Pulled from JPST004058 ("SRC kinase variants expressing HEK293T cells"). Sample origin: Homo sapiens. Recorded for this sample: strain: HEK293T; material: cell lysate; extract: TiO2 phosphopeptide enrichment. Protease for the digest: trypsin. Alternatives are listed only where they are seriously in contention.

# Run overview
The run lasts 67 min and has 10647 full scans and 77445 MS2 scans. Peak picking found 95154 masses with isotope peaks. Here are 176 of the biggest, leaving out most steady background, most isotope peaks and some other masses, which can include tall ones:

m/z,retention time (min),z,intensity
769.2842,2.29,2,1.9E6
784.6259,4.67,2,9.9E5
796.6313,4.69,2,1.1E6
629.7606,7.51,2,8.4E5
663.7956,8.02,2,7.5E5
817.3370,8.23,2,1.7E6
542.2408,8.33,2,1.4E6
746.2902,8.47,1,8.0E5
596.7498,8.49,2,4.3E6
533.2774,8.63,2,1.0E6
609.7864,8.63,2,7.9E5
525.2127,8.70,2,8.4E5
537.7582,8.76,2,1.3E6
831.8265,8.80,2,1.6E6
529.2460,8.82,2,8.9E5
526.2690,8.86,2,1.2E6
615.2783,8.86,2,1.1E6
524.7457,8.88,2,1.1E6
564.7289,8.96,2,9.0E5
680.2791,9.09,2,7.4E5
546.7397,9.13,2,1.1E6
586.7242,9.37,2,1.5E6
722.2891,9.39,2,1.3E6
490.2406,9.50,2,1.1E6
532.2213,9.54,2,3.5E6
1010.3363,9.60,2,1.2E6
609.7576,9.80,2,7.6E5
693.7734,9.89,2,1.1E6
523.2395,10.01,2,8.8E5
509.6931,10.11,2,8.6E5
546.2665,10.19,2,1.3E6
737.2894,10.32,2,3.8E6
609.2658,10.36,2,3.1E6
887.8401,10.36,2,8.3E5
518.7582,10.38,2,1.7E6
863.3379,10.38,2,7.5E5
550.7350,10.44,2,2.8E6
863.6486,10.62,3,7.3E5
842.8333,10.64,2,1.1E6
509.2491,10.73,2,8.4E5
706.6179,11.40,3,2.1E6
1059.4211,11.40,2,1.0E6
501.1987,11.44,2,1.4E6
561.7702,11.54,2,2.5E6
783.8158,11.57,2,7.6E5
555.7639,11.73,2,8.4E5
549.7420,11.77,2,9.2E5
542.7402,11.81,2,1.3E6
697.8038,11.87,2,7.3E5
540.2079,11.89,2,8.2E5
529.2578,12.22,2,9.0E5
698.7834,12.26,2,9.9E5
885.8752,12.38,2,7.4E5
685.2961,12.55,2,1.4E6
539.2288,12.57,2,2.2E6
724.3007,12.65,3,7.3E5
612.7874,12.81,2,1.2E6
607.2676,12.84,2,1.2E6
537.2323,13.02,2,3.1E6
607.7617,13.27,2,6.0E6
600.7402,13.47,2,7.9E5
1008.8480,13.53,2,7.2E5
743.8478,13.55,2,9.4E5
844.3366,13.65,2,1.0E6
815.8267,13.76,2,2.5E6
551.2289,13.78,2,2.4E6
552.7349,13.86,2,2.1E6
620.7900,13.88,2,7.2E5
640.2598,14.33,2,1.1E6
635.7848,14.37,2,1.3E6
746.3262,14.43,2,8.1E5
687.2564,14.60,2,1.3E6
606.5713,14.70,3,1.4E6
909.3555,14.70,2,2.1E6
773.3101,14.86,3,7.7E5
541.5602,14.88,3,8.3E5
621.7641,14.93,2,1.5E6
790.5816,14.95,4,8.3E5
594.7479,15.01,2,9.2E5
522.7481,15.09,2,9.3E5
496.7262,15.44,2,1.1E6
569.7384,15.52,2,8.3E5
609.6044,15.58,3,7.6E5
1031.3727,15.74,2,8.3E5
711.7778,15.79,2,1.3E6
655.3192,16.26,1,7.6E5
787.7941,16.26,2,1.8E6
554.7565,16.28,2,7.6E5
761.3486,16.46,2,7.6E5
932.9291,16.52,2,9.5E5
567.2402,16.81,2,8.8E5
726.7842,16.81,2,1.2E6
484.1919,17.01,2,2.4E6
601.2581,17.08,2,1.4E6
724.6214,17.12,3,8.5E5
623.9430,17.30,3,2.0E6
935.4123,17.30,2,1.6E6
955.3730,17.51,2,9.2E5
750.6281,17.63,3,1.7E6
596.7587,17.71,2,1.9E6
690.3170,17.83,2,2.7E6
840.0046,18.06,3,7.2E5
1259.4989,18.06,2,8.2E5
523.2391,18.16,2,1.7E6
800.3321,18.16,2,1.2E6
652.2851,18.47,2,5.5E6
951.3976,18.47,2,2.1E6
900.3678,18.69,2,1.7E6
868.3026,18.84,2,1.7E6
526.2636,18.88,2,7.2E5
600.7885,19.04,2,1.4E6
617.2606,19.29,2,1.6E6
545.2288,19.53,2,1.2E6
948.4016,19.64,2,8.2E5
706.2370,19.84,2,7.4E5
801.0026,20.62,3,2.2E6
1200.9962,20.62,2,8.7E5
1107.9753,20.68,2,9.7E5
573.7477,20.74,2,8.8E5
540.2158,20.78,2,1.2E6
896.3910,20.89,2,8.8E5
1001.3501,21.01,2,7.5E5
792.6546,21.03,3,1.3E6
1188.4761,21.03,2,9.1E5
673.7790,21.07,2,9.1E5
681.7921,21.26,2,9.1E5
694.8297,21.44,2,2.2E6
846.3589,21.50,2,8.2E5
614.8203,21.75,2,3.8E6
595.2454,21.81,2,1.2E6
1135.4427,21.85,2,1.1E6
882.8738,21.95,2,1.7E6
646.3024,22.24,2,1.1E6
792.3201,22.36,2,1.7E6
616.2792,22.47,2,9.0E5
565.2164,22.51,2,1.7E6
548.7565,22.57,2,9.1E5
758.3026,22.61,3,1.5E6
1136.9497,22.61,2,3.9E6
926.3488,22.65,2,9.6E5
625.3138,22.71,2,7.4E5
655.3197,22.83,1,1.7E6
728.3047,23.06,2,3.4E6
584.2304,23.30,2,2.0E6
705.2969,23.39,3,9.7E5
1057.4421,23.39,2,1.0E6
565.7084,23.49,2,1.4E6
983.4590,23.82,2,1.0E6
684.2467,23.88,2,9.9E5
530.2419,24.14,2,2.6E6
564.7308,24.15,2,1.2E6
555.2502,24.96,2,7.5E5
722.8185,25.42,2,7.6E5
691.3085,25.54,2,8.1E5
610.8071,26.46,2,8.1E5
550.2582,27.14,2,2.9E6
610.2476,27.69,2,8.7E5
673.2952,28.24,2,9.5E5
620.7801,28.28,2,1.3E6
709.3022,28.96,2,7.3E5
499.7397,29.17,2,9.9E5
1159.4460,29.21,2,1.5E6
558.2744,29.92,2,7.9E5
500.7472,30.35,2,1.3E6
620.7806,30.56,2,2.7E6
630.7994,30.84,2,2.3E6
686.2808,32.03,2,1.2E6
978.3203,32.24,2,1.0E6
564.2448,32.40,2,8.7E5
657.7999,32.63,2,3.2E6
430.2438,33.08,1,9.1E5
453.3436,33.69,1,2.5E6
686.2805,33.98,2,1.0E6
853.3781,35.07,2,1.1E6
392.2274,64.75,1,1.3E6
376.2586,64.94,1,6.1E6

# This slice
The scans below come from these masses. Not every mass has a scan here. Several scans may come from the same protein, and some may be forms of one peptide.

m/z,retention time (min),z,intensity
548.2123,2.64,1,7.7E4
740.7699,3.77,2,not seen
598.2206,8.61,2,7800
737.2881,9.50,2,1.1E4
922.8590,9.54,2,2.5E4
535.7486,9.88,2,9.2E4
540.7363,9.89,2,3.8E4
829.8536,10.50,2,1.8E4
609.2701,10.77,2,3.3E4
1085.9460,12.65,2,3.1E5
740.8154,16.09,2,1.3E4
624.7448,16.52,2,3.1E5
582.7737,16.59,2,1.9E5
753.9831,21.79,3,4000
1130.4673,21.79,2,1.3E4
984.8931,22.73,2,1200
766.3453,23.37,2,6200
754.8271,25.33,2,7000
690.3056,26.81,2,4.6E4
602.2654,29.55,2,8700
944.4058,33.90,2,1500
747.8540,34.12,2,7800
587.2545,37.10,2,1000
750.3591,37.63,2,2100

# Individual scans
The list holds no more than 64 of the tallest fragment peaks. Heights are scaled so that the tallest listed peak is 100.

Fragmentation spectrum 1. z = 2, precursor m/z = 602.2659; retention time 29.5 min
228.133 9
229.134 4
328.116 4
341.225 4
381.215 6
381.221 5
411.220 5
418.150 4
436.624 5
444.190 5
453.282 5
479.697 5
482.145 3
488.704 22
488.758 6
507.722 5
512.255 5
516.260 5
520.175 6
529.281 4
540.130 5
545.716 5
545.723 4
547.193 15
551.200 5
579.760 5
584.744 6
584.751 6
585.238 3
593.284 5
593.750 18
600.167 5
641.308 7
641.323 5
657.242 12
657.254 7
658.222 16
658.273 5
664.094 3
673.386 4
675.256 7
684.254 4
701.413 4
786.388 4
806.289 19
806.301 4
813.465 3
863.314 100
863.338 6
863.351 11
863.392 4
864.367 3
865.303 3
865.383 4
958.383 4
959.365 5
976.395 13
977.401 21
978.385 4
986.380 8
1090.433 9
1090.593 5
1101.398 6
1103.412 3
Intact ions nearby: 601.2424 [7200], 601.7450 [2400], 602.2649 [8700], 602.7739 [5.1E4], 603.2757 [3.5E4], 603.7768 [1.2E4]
Call: LNLGMQEY(ph)R
Chance of being right: 99%
Annotated peaks: b2 = 228.133, b3 = 341.225, b4-17 = 381.215, y2 = 418.150, y7-18^2 = 479.697, y7^2 = 488.704, b5-17 = 512.255, b5 = 529.281, y8^2 = 545.723, y3 = 547.193, precursor-17^2 = 593.750, y4-18 = 657.242, y4-17 = 658.222, y4 = 675.256, b7 = 786.388, y5 = 806.289, y6 = 863.314, y7-18 = 958.383, y7-17 = 959.365, y7 = 976.395, y8 = 1090.433

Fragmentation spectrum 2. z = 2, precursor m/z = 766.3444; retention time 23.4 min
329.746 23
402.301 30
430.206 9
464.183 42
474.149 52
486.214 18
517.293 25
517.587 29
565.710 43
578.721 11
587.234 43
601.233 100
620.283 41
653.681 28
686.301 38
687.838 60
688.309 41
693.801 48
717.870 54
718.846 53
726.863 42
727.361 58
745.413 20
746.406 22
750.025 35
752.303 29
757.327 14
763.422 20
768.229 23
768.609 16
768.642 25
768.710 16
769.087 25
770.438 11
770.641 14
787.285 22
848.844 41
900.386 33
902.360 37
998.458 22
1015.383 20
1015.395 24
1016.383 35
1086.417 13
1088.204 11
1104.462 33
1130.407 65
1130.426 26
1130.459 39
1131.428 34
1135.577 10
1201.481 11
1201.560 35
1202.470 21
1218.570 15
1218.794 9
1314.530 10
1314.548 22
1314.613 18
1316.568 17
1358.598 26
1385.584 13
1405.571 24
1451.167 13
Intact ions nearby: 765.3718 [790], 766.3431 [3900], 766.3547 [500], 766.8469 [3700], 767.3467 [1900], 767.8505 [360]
Call: SGRQY(ph)DIDDAIAK
Chance of being right: 95%
Annotated peaks: y5 = 517.293, b9^2 = 565.710, b10^2 = 601.233, y7 = 745.413, precursor-18^2 = 757.327, b6 = 787.285, b8 = 1015.383, b9 = 1130.407, b11 = 1314.530, b12 = 1385.584

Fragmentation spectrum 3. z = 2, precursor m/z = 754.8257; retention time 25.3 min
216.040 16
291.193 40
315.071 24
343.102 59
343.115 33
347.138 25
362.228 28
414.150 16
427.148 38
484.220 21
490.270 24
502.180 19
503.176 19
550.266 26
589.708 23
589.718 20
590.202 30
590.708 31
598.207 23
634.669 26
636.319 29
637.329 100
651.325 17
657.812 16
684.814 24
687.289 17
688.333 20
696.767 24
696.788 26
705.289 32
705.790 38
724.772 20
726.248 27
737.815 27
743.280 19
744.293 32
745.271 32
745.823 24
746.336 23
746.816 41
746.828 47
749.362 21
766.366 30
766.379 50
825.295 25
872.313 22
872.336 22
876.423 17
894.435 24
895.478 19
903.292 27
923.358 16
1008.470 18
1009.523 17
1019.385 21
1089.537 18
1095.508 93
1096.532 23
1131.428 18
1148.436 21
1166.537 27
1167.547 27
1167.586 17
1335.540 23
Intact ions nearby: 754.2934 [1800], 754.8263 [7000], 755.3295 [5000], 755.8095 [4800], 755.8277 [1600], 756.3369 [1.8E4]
Call: VY(ph)ASNQEFESVR
Chance of being right: 99%
Annotated peaks: b2 = 343.102, b3 = 414.150, y4 = 490.270, y5 = 637.329, y11-17^2 = 696.767, y11^2 = 705.289, y11^2 13C = 705.790, b6-17 = 726.248, b6 = 743.280, precursor-18^2 = 745.823, y6 = 766.379, b7 = 872.313, y7-18 = 876.423, y7 = 894.435, y8 = 1008.470, b8 = 1019.385, y9 = 1095.508, b9 = 1148.436, y10 = 1166.537, y10 13C = 1167.547

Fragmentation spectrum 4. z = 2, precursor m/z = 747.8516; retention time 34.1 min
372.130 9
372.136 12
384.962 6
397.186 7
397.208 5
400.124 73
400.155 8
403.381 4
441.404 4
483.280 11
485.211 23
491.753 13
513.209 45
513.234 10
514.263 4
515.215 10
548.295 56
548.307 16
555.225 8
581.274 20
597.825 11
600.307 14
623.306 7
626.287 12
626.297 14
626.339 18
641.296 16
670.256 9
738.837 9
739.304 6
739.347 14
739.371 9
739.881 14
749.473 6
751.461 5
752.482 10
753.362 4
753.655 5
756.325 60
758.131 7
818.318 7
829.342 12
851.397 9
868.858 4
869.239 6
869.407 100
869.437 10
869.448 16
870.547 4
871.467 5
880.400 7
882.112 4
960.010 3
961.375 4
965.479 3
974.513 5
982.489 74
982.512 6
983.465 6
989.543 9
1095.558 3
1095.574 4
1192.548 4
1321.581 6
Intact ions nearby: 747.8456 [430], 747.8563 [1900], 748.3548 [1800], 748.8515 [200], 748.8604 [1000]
Call: Y(ph)GVIILDEAHER
Chance of being right: 99%
Annotated peaks: a3 = 372.130, b3 = 400.124, a4 = 485.211, y8^2 = 491.753, b4 = 513.209, y9^2 = 548.295, y10^2 = 597.825, b5 = 626.297, y11^2 = 626.339, y5 = 641.296, precursor-18^2 = 738.837, y6-17 = 739.304, precursor-17^2 = 739.347, b6 = 739.371, y6 = 756.325, y7-18 = 851.397, y7 = 869.407, y8-17 = 965.479, y8 = 982.489, y9 = 1095.574

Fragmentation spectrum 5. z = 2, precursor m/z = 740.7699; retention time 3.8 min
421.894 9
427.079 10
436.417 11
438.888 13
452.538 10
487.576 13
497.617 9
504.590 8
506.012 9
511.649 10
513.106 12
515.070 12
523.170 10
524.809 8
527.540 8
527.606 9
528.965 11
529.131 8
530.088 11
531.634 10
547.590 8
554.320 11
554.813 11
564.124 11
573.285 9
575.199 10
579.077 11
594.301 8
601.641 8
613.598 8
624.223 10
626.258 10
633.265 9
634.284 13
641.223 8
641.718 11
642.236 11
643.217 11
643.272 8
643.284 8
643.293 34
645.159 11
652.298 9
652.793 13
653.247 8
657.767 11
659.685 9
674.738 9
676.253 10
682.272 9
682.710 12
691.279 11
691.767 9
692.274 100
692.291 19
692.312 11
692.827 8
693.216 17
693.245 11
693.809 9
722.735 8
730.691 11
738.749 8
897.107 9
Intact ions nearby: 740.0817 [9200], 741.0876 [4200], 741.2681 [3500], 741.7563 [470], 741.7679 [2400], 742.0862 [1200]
Call: IEC(cam)KC(cam)GTES(ph)C(cam)R picked at isotope +1
Chance of being right: 25%
Competing matches: IEC(cam)KC(cam)GT(ph)ESC(cam)R picked at isotope +1, 10%; another sequence or form, 65%
The fragments leave the site open.
Annotated peaks (best match): y10-18^2 = 674.738, b5 = 691.279

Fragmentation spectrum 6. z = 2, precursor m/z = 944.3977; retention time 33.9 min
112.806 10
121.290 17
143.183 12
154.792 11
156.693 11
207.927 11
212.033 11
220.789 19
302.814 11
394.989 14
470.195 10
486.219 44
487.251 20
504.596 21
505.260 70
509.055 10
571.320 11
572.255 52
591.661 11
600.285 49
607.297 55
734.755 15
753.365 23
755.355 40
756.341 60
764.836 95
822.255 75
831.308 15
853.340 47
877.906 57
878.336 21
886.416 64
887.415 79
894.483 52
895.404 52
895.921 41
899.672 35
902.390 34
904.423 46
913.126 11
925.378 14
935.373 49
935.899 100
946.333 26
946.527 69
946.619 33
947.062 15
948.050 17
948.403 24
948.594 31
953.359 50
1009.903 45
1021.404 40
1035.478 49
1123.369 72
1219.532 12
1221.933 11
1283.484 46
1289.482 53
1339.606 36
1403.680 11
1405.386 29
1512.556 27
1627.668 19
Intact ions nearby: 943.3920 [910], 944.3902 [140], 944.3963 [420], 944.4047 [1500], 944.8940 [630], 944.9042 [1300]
Call: HSGGFLS(ph)SPADFSQENK
Chance of being right: 50%
Competing matches: HSGGFLSS(ph)PADFSQENK, 35%; HS(ph)GGFLSSPADFSQENK, 5%
The fragments leave the site open.
Annotated peaks (best match): b5 = 486.219, b8-98 = 755.355, b8 = 853.340, precursor-98^2 = 895.404, precursor-17^2 = 935.899, b10 = 1021.404, y9 = 1035.478, y11 = 1289.482, b15 = 1627.668

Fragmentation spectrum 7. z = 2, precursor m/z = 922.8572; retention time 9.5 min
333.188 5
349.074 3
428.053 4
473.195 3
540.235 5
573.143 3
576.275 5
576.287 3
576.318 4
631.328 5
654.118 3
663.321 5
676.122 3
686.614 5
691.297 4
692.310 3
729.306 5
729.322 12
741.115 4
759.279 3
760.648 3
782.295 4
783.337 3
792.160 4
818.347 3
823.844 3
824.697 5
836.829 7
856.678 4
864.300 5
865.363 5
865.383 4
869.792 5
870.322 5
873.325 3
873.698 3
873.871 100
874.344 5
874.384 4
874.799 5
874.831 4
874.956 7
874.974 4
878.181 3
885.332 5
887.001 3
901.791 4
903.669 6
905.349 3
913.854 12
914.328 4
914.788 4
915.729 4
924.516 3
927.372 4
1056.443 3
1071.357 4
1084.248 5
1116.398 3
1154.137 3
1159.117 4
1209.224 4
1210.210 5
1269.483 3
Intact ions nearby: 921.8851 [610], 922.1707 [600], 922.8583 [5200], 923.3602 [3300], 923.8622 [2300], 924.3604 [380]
Call: GDRGEVDSNGS(ph)DGGEASR
Chance of being right: 55%
Competing matches: GDRGEVDS(ph)NGSDGGEASR, 35%
The fragments leave the site open.
Annotated peaks (best match): y3 = 333.188, y6 = 576.275, y7 = 691.297, b7 = 729.322, y16^2 = 836.829, precursor-98^2 = 873.871, y17-18^2 = 885.332, precursor-18^2 = 913.854, b11-98 = 1056.443, y11 = 1116.398

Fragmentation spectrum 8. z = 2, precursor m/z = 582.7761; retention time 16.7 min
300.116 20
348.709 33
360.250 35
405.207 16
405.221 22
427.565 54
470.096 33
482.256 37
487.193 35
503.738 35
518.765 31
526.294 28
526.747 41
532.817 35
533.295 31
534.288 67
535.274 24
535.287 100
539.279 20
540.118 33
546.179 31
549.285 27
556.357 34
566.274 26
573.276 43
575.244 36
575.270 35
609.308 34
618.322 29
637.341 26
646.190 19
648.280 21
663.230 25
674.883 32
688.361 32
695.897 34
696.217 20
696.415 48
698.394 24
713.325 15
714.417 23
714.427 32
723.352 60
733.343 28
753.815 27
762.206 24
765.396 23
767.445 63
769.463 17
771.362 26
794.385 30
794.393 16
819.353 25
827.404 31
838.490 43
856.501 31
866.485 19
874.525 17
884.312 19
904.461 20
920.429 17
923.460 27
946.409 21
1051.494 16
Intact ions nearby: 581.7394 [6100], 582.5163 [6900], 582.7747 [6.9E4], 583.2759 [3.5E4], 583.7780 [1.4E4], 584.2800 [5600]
Call: (ac)-ADAAAS(ph)PVGKR
Chance of being right: 99%
Annotated peaks: b3 = 300.116, y7-98^2 = 348.709, y5 = 556.357, y7-98 = 696.415, y6 = 723.352, y8-98 = 767.445, y7 = 794.393, y9-98 = 838.490, y10 = 1051.494

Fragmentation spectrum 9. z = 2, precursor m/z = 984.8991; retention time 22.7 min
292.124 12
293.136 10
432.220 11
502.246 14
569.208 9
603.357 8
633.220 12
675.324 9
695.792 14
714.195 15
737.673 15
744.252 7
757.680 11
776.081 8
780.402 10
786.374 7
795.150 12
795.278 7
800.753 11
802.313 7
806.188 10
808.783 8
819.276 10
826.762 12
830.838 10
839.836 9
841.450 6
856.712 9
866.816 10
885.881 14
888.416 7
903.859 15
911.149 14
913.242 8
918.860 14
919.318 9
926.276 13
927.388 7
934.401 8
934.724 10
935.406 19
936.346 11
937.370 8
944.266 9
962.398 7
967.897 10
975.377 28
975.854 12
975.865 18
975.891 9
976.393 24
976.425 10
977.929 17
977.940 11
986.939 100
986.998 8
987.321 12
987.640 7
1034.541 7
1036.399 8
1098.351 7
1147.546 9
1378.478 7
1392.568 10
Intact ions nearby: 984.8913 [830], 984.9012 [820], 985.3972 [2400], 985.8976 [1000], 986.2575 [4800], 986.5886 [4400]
Call: YQTGEY(ph)LTEQEDEQR
Chance of being right: 70%
Competing matches: YQTGEYLT(ph)EQEDEQR, 15%
The fragments leave the site open.
Annotated peaks (best match): b2 = 292.124, y3 = 432.220, y10^2 = 695.792, y13-17^2 = 830.838, precursor-18^2 = 975.891, precursor-17^2 = 976.393, b8 = 1036.399

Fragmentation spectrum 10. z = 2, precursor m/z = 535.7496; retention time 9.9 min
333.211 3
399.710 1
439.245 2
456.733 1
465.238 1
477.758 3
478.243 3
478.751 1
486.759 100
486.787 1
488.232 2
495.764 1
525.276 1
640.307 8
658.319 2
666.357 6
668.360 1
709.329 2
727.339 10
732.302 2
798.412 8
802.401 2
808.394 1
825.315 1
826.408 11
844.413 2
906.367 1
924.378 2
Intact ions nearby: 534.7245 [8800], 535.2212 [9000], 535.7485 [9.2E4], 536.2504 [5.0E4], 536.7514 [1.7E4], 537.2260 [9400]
Call: AVS(ph)REDSVK
Chance of being right: 95%
Annotated peaks: y3 = 333.211, precursor-98^2 = 486.759, b5-98 = 525.276, b6-98 = 640.307, b7-98 = 727.339, y7-98 = 802.401, b7 = 825.315, b8-98 = 826.408, b8-18 = 906.367, b8 = 924.378

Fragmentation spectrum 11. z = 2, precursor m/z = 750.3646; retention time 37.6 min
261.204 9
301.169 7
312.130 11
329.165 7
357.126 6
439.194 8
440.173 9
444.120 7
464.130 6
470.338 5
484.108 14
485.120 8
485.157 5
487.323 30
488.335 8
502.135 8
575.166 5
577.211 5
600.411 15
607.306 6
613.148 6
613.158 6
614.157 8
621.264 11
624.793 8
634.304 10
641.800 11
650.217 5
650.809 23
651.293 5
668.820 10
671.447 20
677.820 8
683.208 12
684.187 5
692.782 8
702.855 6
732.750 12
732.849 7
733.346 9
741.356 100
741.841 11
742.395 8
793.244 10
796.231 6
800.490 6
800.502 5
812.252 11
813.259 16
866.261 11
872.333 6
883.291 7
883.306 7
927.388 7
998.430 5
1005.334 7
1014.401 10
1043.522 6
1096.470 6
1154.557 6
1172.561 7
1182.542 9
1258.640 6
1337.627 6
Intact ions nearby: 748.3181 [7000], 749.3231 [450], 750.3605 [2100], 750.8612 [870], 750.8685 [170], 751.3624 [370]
Call: QAQEY(ph)EALLNIK
Chance of being right: 99%
Annotated peaks: b4-18 = 439.194, b4-17 = 440.173, internal-Y(ph)EA = 444.120, y4 = 487.323, y5 = 600.411, y10-18^2 = 641.800, y10^2 = 650.809, y6 = 671.447, y11-17^2 = 677.820, b5-17 = 683.208, precursor-18^2 = 741.356, precursor-17^2 = 741.841, y7 = 800.490, b6-17 = 812.252, b7-17 = 883.291, y8 = 1043.522, y9-18 = 1154.557, y9 = 1172.561

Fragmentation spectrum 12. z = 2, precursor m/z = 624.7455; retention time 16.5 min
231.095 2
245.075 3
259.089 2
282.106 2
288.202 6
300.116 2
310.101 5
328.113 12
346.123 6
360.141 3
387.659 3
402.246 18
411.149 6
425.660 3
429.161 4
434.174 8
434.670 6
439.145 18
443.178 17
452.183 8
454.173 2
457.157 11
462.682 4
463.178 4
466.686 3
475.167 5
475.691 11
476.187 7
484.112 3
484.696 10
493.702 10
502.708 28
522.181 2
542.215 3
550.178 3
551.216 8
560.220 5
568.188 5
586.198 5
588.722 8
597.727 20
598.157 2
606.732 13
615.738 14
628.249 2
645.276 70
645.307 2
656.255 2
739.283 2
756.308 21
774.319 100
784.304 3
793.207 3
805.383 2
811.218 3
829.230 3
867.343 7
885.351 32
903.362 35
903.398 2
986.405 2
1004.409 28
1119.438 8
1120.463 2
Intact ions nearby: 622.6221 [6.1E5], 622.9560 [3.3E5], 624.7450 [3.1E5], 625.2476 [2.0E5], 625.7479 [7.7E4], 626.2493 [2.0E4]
Call: EDTEEY(ph)NLR
Chance of being right: 99%
Annotated peaks: internal-TE = 231.095, b2 = 245.075, y2 = 288.202, b3-18 = 328.113, b3 = 346.123, internal-TEE = 360.141, y5^2 = 387.659, y3 = 402.246, y6-18^2 = 443.178, y6^2 = 452.183, b4-18 = 457.157, b4 = 475.167, y7-18^2 = 493.702, y7^2 = 502.708, y8-18^2 = 551.216, y8^2 = 560.220, b5-18 = 586.198, precursor-18^2 = 615.738, y4-17 = 628.249, y4 = 645.276, y5-18 = 756.308, y5 = 774.319, b6-18 = 829.230, y6-18 = 885.351, y6 = 903.362, y7-18 = 986.405, y7 = 1004.409, y8 = 1119.438

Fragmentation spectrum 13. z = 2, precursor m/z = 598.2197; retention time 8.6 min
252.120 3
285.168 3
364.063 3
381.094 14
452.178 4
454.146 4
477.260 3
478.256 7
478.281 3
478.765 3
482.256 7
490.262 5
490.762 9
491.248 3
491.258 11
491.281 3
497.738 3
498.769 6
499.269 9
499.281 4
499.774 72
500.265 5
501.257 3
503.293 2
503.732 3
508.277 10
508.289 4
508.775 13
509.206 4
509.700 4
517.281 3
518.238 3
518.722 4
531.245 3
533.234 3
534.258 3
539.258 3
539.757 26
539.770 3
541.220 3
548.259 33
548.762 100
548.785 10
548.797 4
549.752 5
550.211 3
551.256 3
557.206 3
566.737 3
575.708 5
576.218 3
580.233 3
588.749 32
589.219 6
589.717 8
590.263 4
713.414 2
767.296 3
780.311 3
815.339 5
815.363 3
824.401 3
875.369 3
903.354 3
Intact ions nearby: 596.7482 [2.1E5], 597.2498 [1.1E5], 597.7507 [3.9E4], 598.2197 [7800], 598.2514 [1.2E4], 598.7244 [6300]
Call: no confident match

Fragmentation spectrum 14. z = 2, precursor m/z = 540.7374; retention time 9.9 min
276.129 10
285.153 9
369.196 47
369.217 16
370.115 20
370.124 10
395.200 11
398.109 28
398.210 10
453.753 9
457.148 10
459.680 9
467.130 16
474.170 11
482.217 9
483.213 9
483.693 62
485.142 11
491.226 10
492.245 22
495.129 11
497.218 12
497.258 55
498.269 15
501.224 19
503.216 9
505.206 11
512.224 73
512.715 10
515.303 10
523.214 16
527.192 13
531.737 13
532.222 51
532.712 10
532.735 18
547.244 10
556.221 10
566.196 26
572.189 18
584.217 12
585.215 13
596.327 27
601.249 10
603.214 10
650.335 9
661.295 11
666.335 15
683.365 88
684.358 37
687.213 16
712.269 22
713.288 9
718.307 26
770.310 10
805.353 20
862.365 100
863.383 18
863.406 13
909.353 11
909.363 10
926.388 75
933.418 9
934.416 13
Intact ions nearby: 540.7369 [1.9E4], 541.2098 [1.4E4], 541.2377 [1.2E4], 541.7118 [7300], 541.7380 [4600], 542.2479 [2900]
Call: GPY(ph)SVQGHR
Chance of being right: 99%
Annotated peaks: y3 = 369.196, a3 = 370.115, b3 = 398.109, a4 = 457.148, b4-18 = 467.130, b4 = 485.142, y4 = 497.258, y8-18^2 = 503.216, y8^2 = 512.224, internal-PY(ph)SV = 527.192, precursor-18^2 = 531.737, precursor-17^2 = 532.222, b5-18 = 566.196, b5 = 584.217, y5 = 596.327, y6-17 = 666.335, y6 = 683.365, b6 = 712.269, y7-17 = 909.363, y7 = 926.388

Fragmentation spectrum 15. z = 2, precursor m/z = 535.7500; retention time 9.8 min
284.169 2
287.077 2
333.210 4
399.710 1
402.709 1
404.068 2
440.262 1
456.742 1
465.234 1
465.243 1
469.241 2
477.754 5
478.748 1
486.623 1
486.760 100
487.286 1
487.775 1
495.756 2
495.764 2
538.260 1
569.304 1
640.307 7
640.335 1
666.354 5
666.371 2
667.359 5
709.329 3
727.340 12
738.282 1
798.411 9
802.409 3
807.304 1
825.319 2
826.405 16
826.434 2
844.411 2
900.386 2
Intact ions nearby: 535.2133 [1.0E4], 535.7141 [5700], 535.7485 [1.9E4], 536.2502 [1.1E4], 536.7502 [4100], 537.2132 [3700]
Call: AVS(ph)REDSVK
Chance of being right: 99%
Annotated peaks: y3 = 333.210, precursor-98^2 = 486.760, b6-98 = 640.307, b7-98 = 727.340, b6 = 738.282, y7-98 = 802.409, b7-18 = 807.304, b7 = 825.319, b8-98 = 826.405, y7 = 900.386

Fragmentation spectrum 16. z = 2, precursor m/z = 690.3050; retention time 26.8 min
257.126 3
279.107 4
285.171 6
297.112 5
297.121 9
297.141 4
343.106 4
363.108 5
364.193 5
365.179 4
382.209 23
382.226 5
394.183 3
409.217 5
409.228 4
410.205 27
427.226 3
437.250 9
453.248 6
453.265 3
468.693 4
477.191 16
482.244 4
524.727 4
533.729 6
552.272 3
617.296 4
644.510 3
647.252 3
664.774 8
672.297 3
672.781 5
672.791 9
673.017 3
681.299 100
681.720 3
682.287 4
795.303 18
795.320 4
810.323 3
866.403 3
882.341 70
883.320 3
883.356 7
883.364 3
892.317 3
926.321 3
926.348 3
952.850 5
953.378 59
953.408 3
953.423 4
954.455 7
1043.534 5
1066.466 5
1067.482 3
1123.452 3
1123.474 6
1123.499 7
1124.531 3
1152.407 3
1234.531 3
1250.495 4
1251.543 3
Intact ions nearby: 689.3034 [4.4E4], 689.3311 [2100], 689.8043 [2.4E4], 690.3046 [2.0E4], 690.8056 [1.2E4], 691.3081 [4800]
Call: QQGLASY(ph)DYVR
Chance of being right: 99%
Annotated peaks: b2 = 257.126, b3-17 = 297.121, b4-18 = 409.217, b4-17 = 410.205, b4 = 427.226, y3 = 437.250, y7^2 = 477.191, y8-18^2 = 524.727, y8^2 = 533.729, y4 = 552.272, precursor-18^2 = 681.299, y5 = 795.303, b7-18 = 810.323, y6 = 882.341, b8-17 = 926.321, y7 = 953.378, y8 = 1066.466, y9 = 1123.474, y10-17 = 1234.531, y10 = 1251.543

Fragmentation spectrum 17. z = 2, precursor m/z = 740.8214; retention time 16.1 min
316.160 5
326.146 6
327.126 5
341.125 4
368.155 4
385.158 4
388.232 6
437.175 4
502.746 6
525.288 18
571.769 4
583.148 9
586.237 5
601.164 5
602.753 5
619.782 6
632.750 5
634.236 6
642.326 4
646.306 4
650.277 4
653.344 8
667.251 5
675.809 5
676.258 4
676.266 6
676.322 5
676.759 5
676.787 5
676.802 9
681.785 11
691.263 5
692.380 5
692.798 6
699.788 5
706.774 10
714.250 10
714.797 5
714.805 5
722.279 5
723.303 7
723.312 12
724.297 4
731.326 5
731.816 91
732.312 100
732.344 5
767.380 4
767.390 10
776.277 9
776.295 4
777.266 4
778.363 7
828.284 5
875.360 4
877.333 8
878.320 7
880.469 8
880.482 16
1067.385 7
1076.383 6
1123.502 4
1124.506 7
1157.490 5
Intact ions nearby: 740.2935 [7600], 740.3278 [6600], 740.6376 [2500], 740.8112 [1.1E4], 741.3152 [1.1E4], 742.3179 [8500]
Call: ENNY(ph)LNQHVNR
Chance of being right: 99%
Annotated peaks: y3 = 388.232, y4 = 525.288, b4-18 = 583.148, b4 = 601.164, y5 = 653.344, b5 = 714.250, precursor-18^2 = 731.816, precursor-17^2 = 732.312, y6 = 767.390, b6 = 828.284, y7 = 880.469, b8-17 = 1076.383, y8 = 1123.502

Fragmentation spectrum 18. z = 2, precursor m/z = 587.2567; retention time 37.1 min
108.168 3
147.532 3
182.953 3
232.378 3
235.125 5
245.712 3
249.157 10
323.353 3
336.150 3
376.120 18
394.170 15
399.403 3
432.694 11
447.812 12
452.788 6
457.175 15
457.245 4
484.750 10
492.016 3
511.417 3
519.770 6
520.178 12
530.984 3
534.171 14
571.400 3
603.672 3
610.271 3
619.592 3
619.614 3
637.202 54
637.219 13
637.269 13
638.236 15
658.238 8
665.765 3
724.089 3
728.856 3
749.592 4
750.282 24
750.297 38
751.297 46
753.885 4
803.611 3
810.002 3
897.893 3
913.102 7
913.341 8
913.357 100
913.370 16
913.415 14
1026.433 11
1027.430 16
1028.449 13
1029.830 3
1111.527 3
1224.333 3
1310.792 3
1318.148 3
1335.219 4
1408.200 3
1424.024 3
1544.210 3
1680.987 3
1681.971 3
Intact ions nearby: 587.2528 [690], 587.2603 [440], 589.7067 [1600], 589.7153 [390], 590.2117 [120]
Call: FLYLY(ph)C(cam)SK
Chance of being right: 99%
Annotated peaks: y3 = 394.170, y6^2 = 457.175, internal-YLY(ph) = 520.178, y4 = 637.202, y5 = 750.282, y6 = 913.357, y7 = 1026.433

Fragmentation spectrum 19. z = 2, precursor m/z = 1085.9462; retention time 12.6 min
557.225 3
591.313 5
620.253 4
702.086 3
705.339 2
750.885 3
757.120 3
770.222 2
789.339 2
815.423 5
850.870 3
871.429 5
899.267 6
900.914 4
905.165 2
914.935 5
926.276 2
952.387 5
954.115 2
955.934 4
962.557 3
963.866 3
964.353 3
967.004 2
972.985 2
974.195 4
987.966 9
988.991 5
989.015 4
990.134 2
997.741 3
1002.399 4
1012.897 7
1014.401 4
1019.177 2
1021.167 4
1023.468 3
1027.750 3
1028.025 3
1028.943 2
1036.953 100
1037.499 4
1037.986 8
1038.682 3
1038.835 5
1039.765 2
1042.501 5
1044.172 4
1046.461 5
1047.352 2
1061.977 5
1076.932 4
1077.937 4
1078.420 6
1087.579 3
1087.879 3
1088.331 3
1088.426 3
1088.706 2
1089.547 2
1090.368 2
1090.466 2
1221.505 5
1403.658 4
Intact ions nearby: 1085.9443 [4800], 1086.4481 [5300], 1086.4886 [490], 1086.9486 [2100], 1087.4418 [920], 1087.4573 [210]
Call: unassigned

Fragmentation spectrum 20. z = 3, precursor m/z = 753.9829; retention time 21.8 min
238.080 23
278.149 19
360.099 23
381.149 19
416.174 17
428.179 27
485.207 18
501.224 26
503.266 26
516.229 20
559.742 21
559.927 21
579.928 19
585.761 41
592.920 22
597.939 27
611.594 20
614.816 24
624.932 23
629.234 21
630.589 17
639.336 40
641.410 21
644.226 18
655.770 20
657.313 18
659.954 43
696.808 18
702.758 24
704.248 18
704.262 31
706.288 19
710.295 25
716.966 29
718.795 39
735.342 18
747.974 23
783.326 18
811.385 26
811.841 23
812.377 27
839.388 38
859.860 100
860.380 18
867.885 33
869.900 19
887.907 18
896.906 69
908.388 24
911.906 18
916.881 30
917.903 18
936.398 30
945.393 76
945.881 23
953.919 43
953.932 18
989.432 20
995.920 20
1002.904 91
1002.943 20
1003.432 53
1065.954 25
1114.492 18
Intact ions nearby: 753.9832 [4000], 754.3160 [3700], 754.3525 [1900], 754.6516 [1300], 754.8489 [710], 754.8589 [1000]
Call: (ac)-AAADGGGPGGAS(ph)VGTEEDGGGVGHR
Chance of being right: 85%
Competing matches: another sequence or form, 15%
Annotated peaks: b5 = 428.179, b6 = 485.207, y12^2 = 585.761, y7 = 639.336, y14^2 = 718.795, precursor-18^3 = 747.974, y19-98^2 = 839.388, y18^2 = 859.860, y20-98^2 = 867.885, y20^2 = 916.881, y21-18^2 = 936.398, y21^2 = 945.393, y22-98^2 = 953.919, y23-98^2 = 989.432, y22^2 = 1002.904

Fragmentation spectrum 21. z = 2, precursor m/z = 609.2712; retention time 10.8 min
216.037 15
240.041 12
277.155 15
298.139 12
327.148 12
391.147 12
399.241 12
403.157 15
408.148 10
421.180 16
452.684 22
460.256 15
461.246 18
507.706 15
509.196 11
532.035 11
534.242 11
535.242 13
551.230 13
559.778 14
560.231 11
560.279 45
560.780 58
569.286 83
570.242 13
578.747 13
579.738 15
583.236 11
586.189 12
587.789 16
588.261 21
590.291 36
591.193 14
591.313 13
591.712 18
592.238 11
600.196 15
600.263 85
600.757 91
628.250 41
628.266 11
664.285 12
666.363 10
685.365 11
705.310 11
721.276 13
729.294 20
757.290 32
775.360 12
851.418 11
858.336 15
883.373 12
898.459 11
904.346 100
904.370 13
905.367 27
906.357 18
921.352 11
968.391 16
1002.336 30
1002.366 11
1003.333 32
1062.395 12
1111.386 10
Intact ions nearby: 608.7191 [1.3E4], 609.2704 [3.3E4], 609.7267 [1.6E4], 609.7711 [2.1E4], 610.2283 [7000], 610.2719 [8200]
Call: RIY(ph)DETQGR
Chance of being right: 99%
Annotated peaks: y4 = 461.246, precursor-98^2 = 560.279, precursor-98^2 13C = 560.780, y5 = 590.291, precursor-18^2 = 600.263, precursor-17^2 = 600.757, b4 = 628.250, y6 = 705.310, a5 = 729.294, b5 = 757.290, b6 = 858.336, b7-18 = 968.391

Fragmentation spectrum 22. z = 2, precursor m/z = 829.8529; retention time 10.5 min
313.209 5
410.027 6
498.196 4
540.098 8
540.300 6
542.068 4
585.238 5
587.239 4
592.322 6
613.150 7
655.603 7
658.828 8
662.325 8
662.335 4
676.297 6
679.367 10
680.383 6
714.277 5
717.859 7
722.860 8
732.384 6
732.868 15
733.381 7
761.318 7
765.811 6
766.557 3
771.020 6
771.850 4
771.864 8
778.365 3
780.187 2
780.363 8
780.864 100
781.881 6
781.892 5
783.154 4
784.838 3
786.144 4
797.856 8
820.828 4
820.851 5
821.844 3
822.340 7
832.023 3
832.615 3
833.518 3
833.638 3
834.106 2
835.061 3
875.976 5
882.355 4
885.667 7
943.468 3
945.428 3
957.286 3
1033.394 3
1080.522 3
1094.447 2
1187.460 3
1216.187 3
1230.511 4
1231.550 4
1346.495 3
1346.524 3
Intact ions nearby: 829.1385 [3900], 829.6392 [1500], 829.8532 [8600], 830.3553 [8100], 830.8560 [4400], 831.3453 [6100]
Call: RRPES(ph)APAESS(ph)PSK
Chance of being right: 55%
Competing matches: RRPES(ph)APAESSPS(ph)K, 30%; another sequence or form, 15%
The fragments leave the site open.
Annotated peaks (best match): b2 = 313.209, y4 = 498.196, y5 = 585.238, b6-98 = 679.367, y6 = 714.277, precursor-98^2 = 780.864, precursor-18^2 = 820.851, y8 = 882.355, b8 = 945.428, b11-98 = 1230.511, y12 = 1346.495

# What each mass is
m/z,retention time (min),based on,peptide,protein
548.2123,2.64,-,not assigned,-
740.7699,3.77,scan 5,IEC(cam)KC(cam)GTES(ph)C(cam)R picked at isotope +1 (only a guess),"SUV39H1, if the peptide is right"
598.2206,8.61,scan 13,not assigned,-
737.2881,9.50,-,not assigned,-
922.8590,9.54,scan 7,GDRGEVDSNGS(ph)DGGEASR (site uncertain),KDM3B
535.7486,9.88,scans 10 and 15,AVS(ph)REDSVK,HNRNPA3
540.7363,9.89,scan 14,GPY(ph)SVQGHR,KDM3B
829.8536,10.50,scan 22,RRPES(ph)APAESS(ph)PSK (site uncertain),SOS1
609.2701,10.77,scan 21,RIY(ph)DETQGR,SMCHD1
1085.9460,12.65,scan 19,not assigned,-
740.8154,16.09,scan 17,ENNY(ph)LNQHVNR,NUSAP1
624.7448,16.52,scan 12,EDTEEY(ph)NLR,HNRNPA3
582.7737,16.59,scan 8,(ac)-ADAAAS(ph)PVGKR,KDM3B
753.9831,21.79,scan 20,(ac)-AAADGGGPGGAS(ph)VGTEEDGGGVGHR,SMCHD1
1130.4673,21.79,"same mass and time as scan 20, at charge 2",(ac)-AAADGGGPGGAS(ph)VGTEEDGGGVGHR,SMCHD1
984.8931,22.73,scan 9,YQTGEY(ph)LTEQEDEQR (site uncertain),BCORL1
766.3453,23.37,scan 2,SGRQY(ph)DIDDAIAK,PLEC
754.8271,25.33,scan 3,VY(ph)ASNQEFESVR,USP47
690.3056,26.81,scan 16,QQGLASY(ph)DYVR,PLEC
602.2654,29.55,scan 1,LNLGMQEY(ph)R,RSBN1
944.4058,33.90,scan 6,HSGGFLS(ph)SPADFSQENK (site uncertain),KDM3B
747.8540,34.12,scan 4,Y(ph)GVIILDEAHER,DHX15
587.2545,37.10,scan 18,FLYLY(ph)C(cam)SK,ATG2B
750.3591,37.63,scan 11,QAQEY(ph)EALLNIK,KRT18 (or a close relative)

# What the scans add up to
- Scans 2 and 16: 2 peptides of Plectin (PLEC, Q15149). These scans cover residues 3771-3781 and 4336-4348 of its 4684 residues.
- Scans 6, 7, 8 and 14: 4 peptides of Lysine-specific demethylase 3B (KDM3B, Q7LBC6). These scans cover residues 2-12, 194-202, 304-321 and 772-788 of its 1761 residues.
- Scans 10, 12 and 15: 2 peptides of Heterogeneous nuclear ribonucleoprotein A3 (HNRNPA3, P51991). These scans cover residues 110-118 and 135-143 of its 378 residues.
- Scans 20 and 21: 2 peptides of Structural maintenance of chromosomes flexible hinge domain-containing protein 1 (SMCHD1, A6NHR9). These scans cover residues 2-26 and 1762-1770 of its 2005 residues.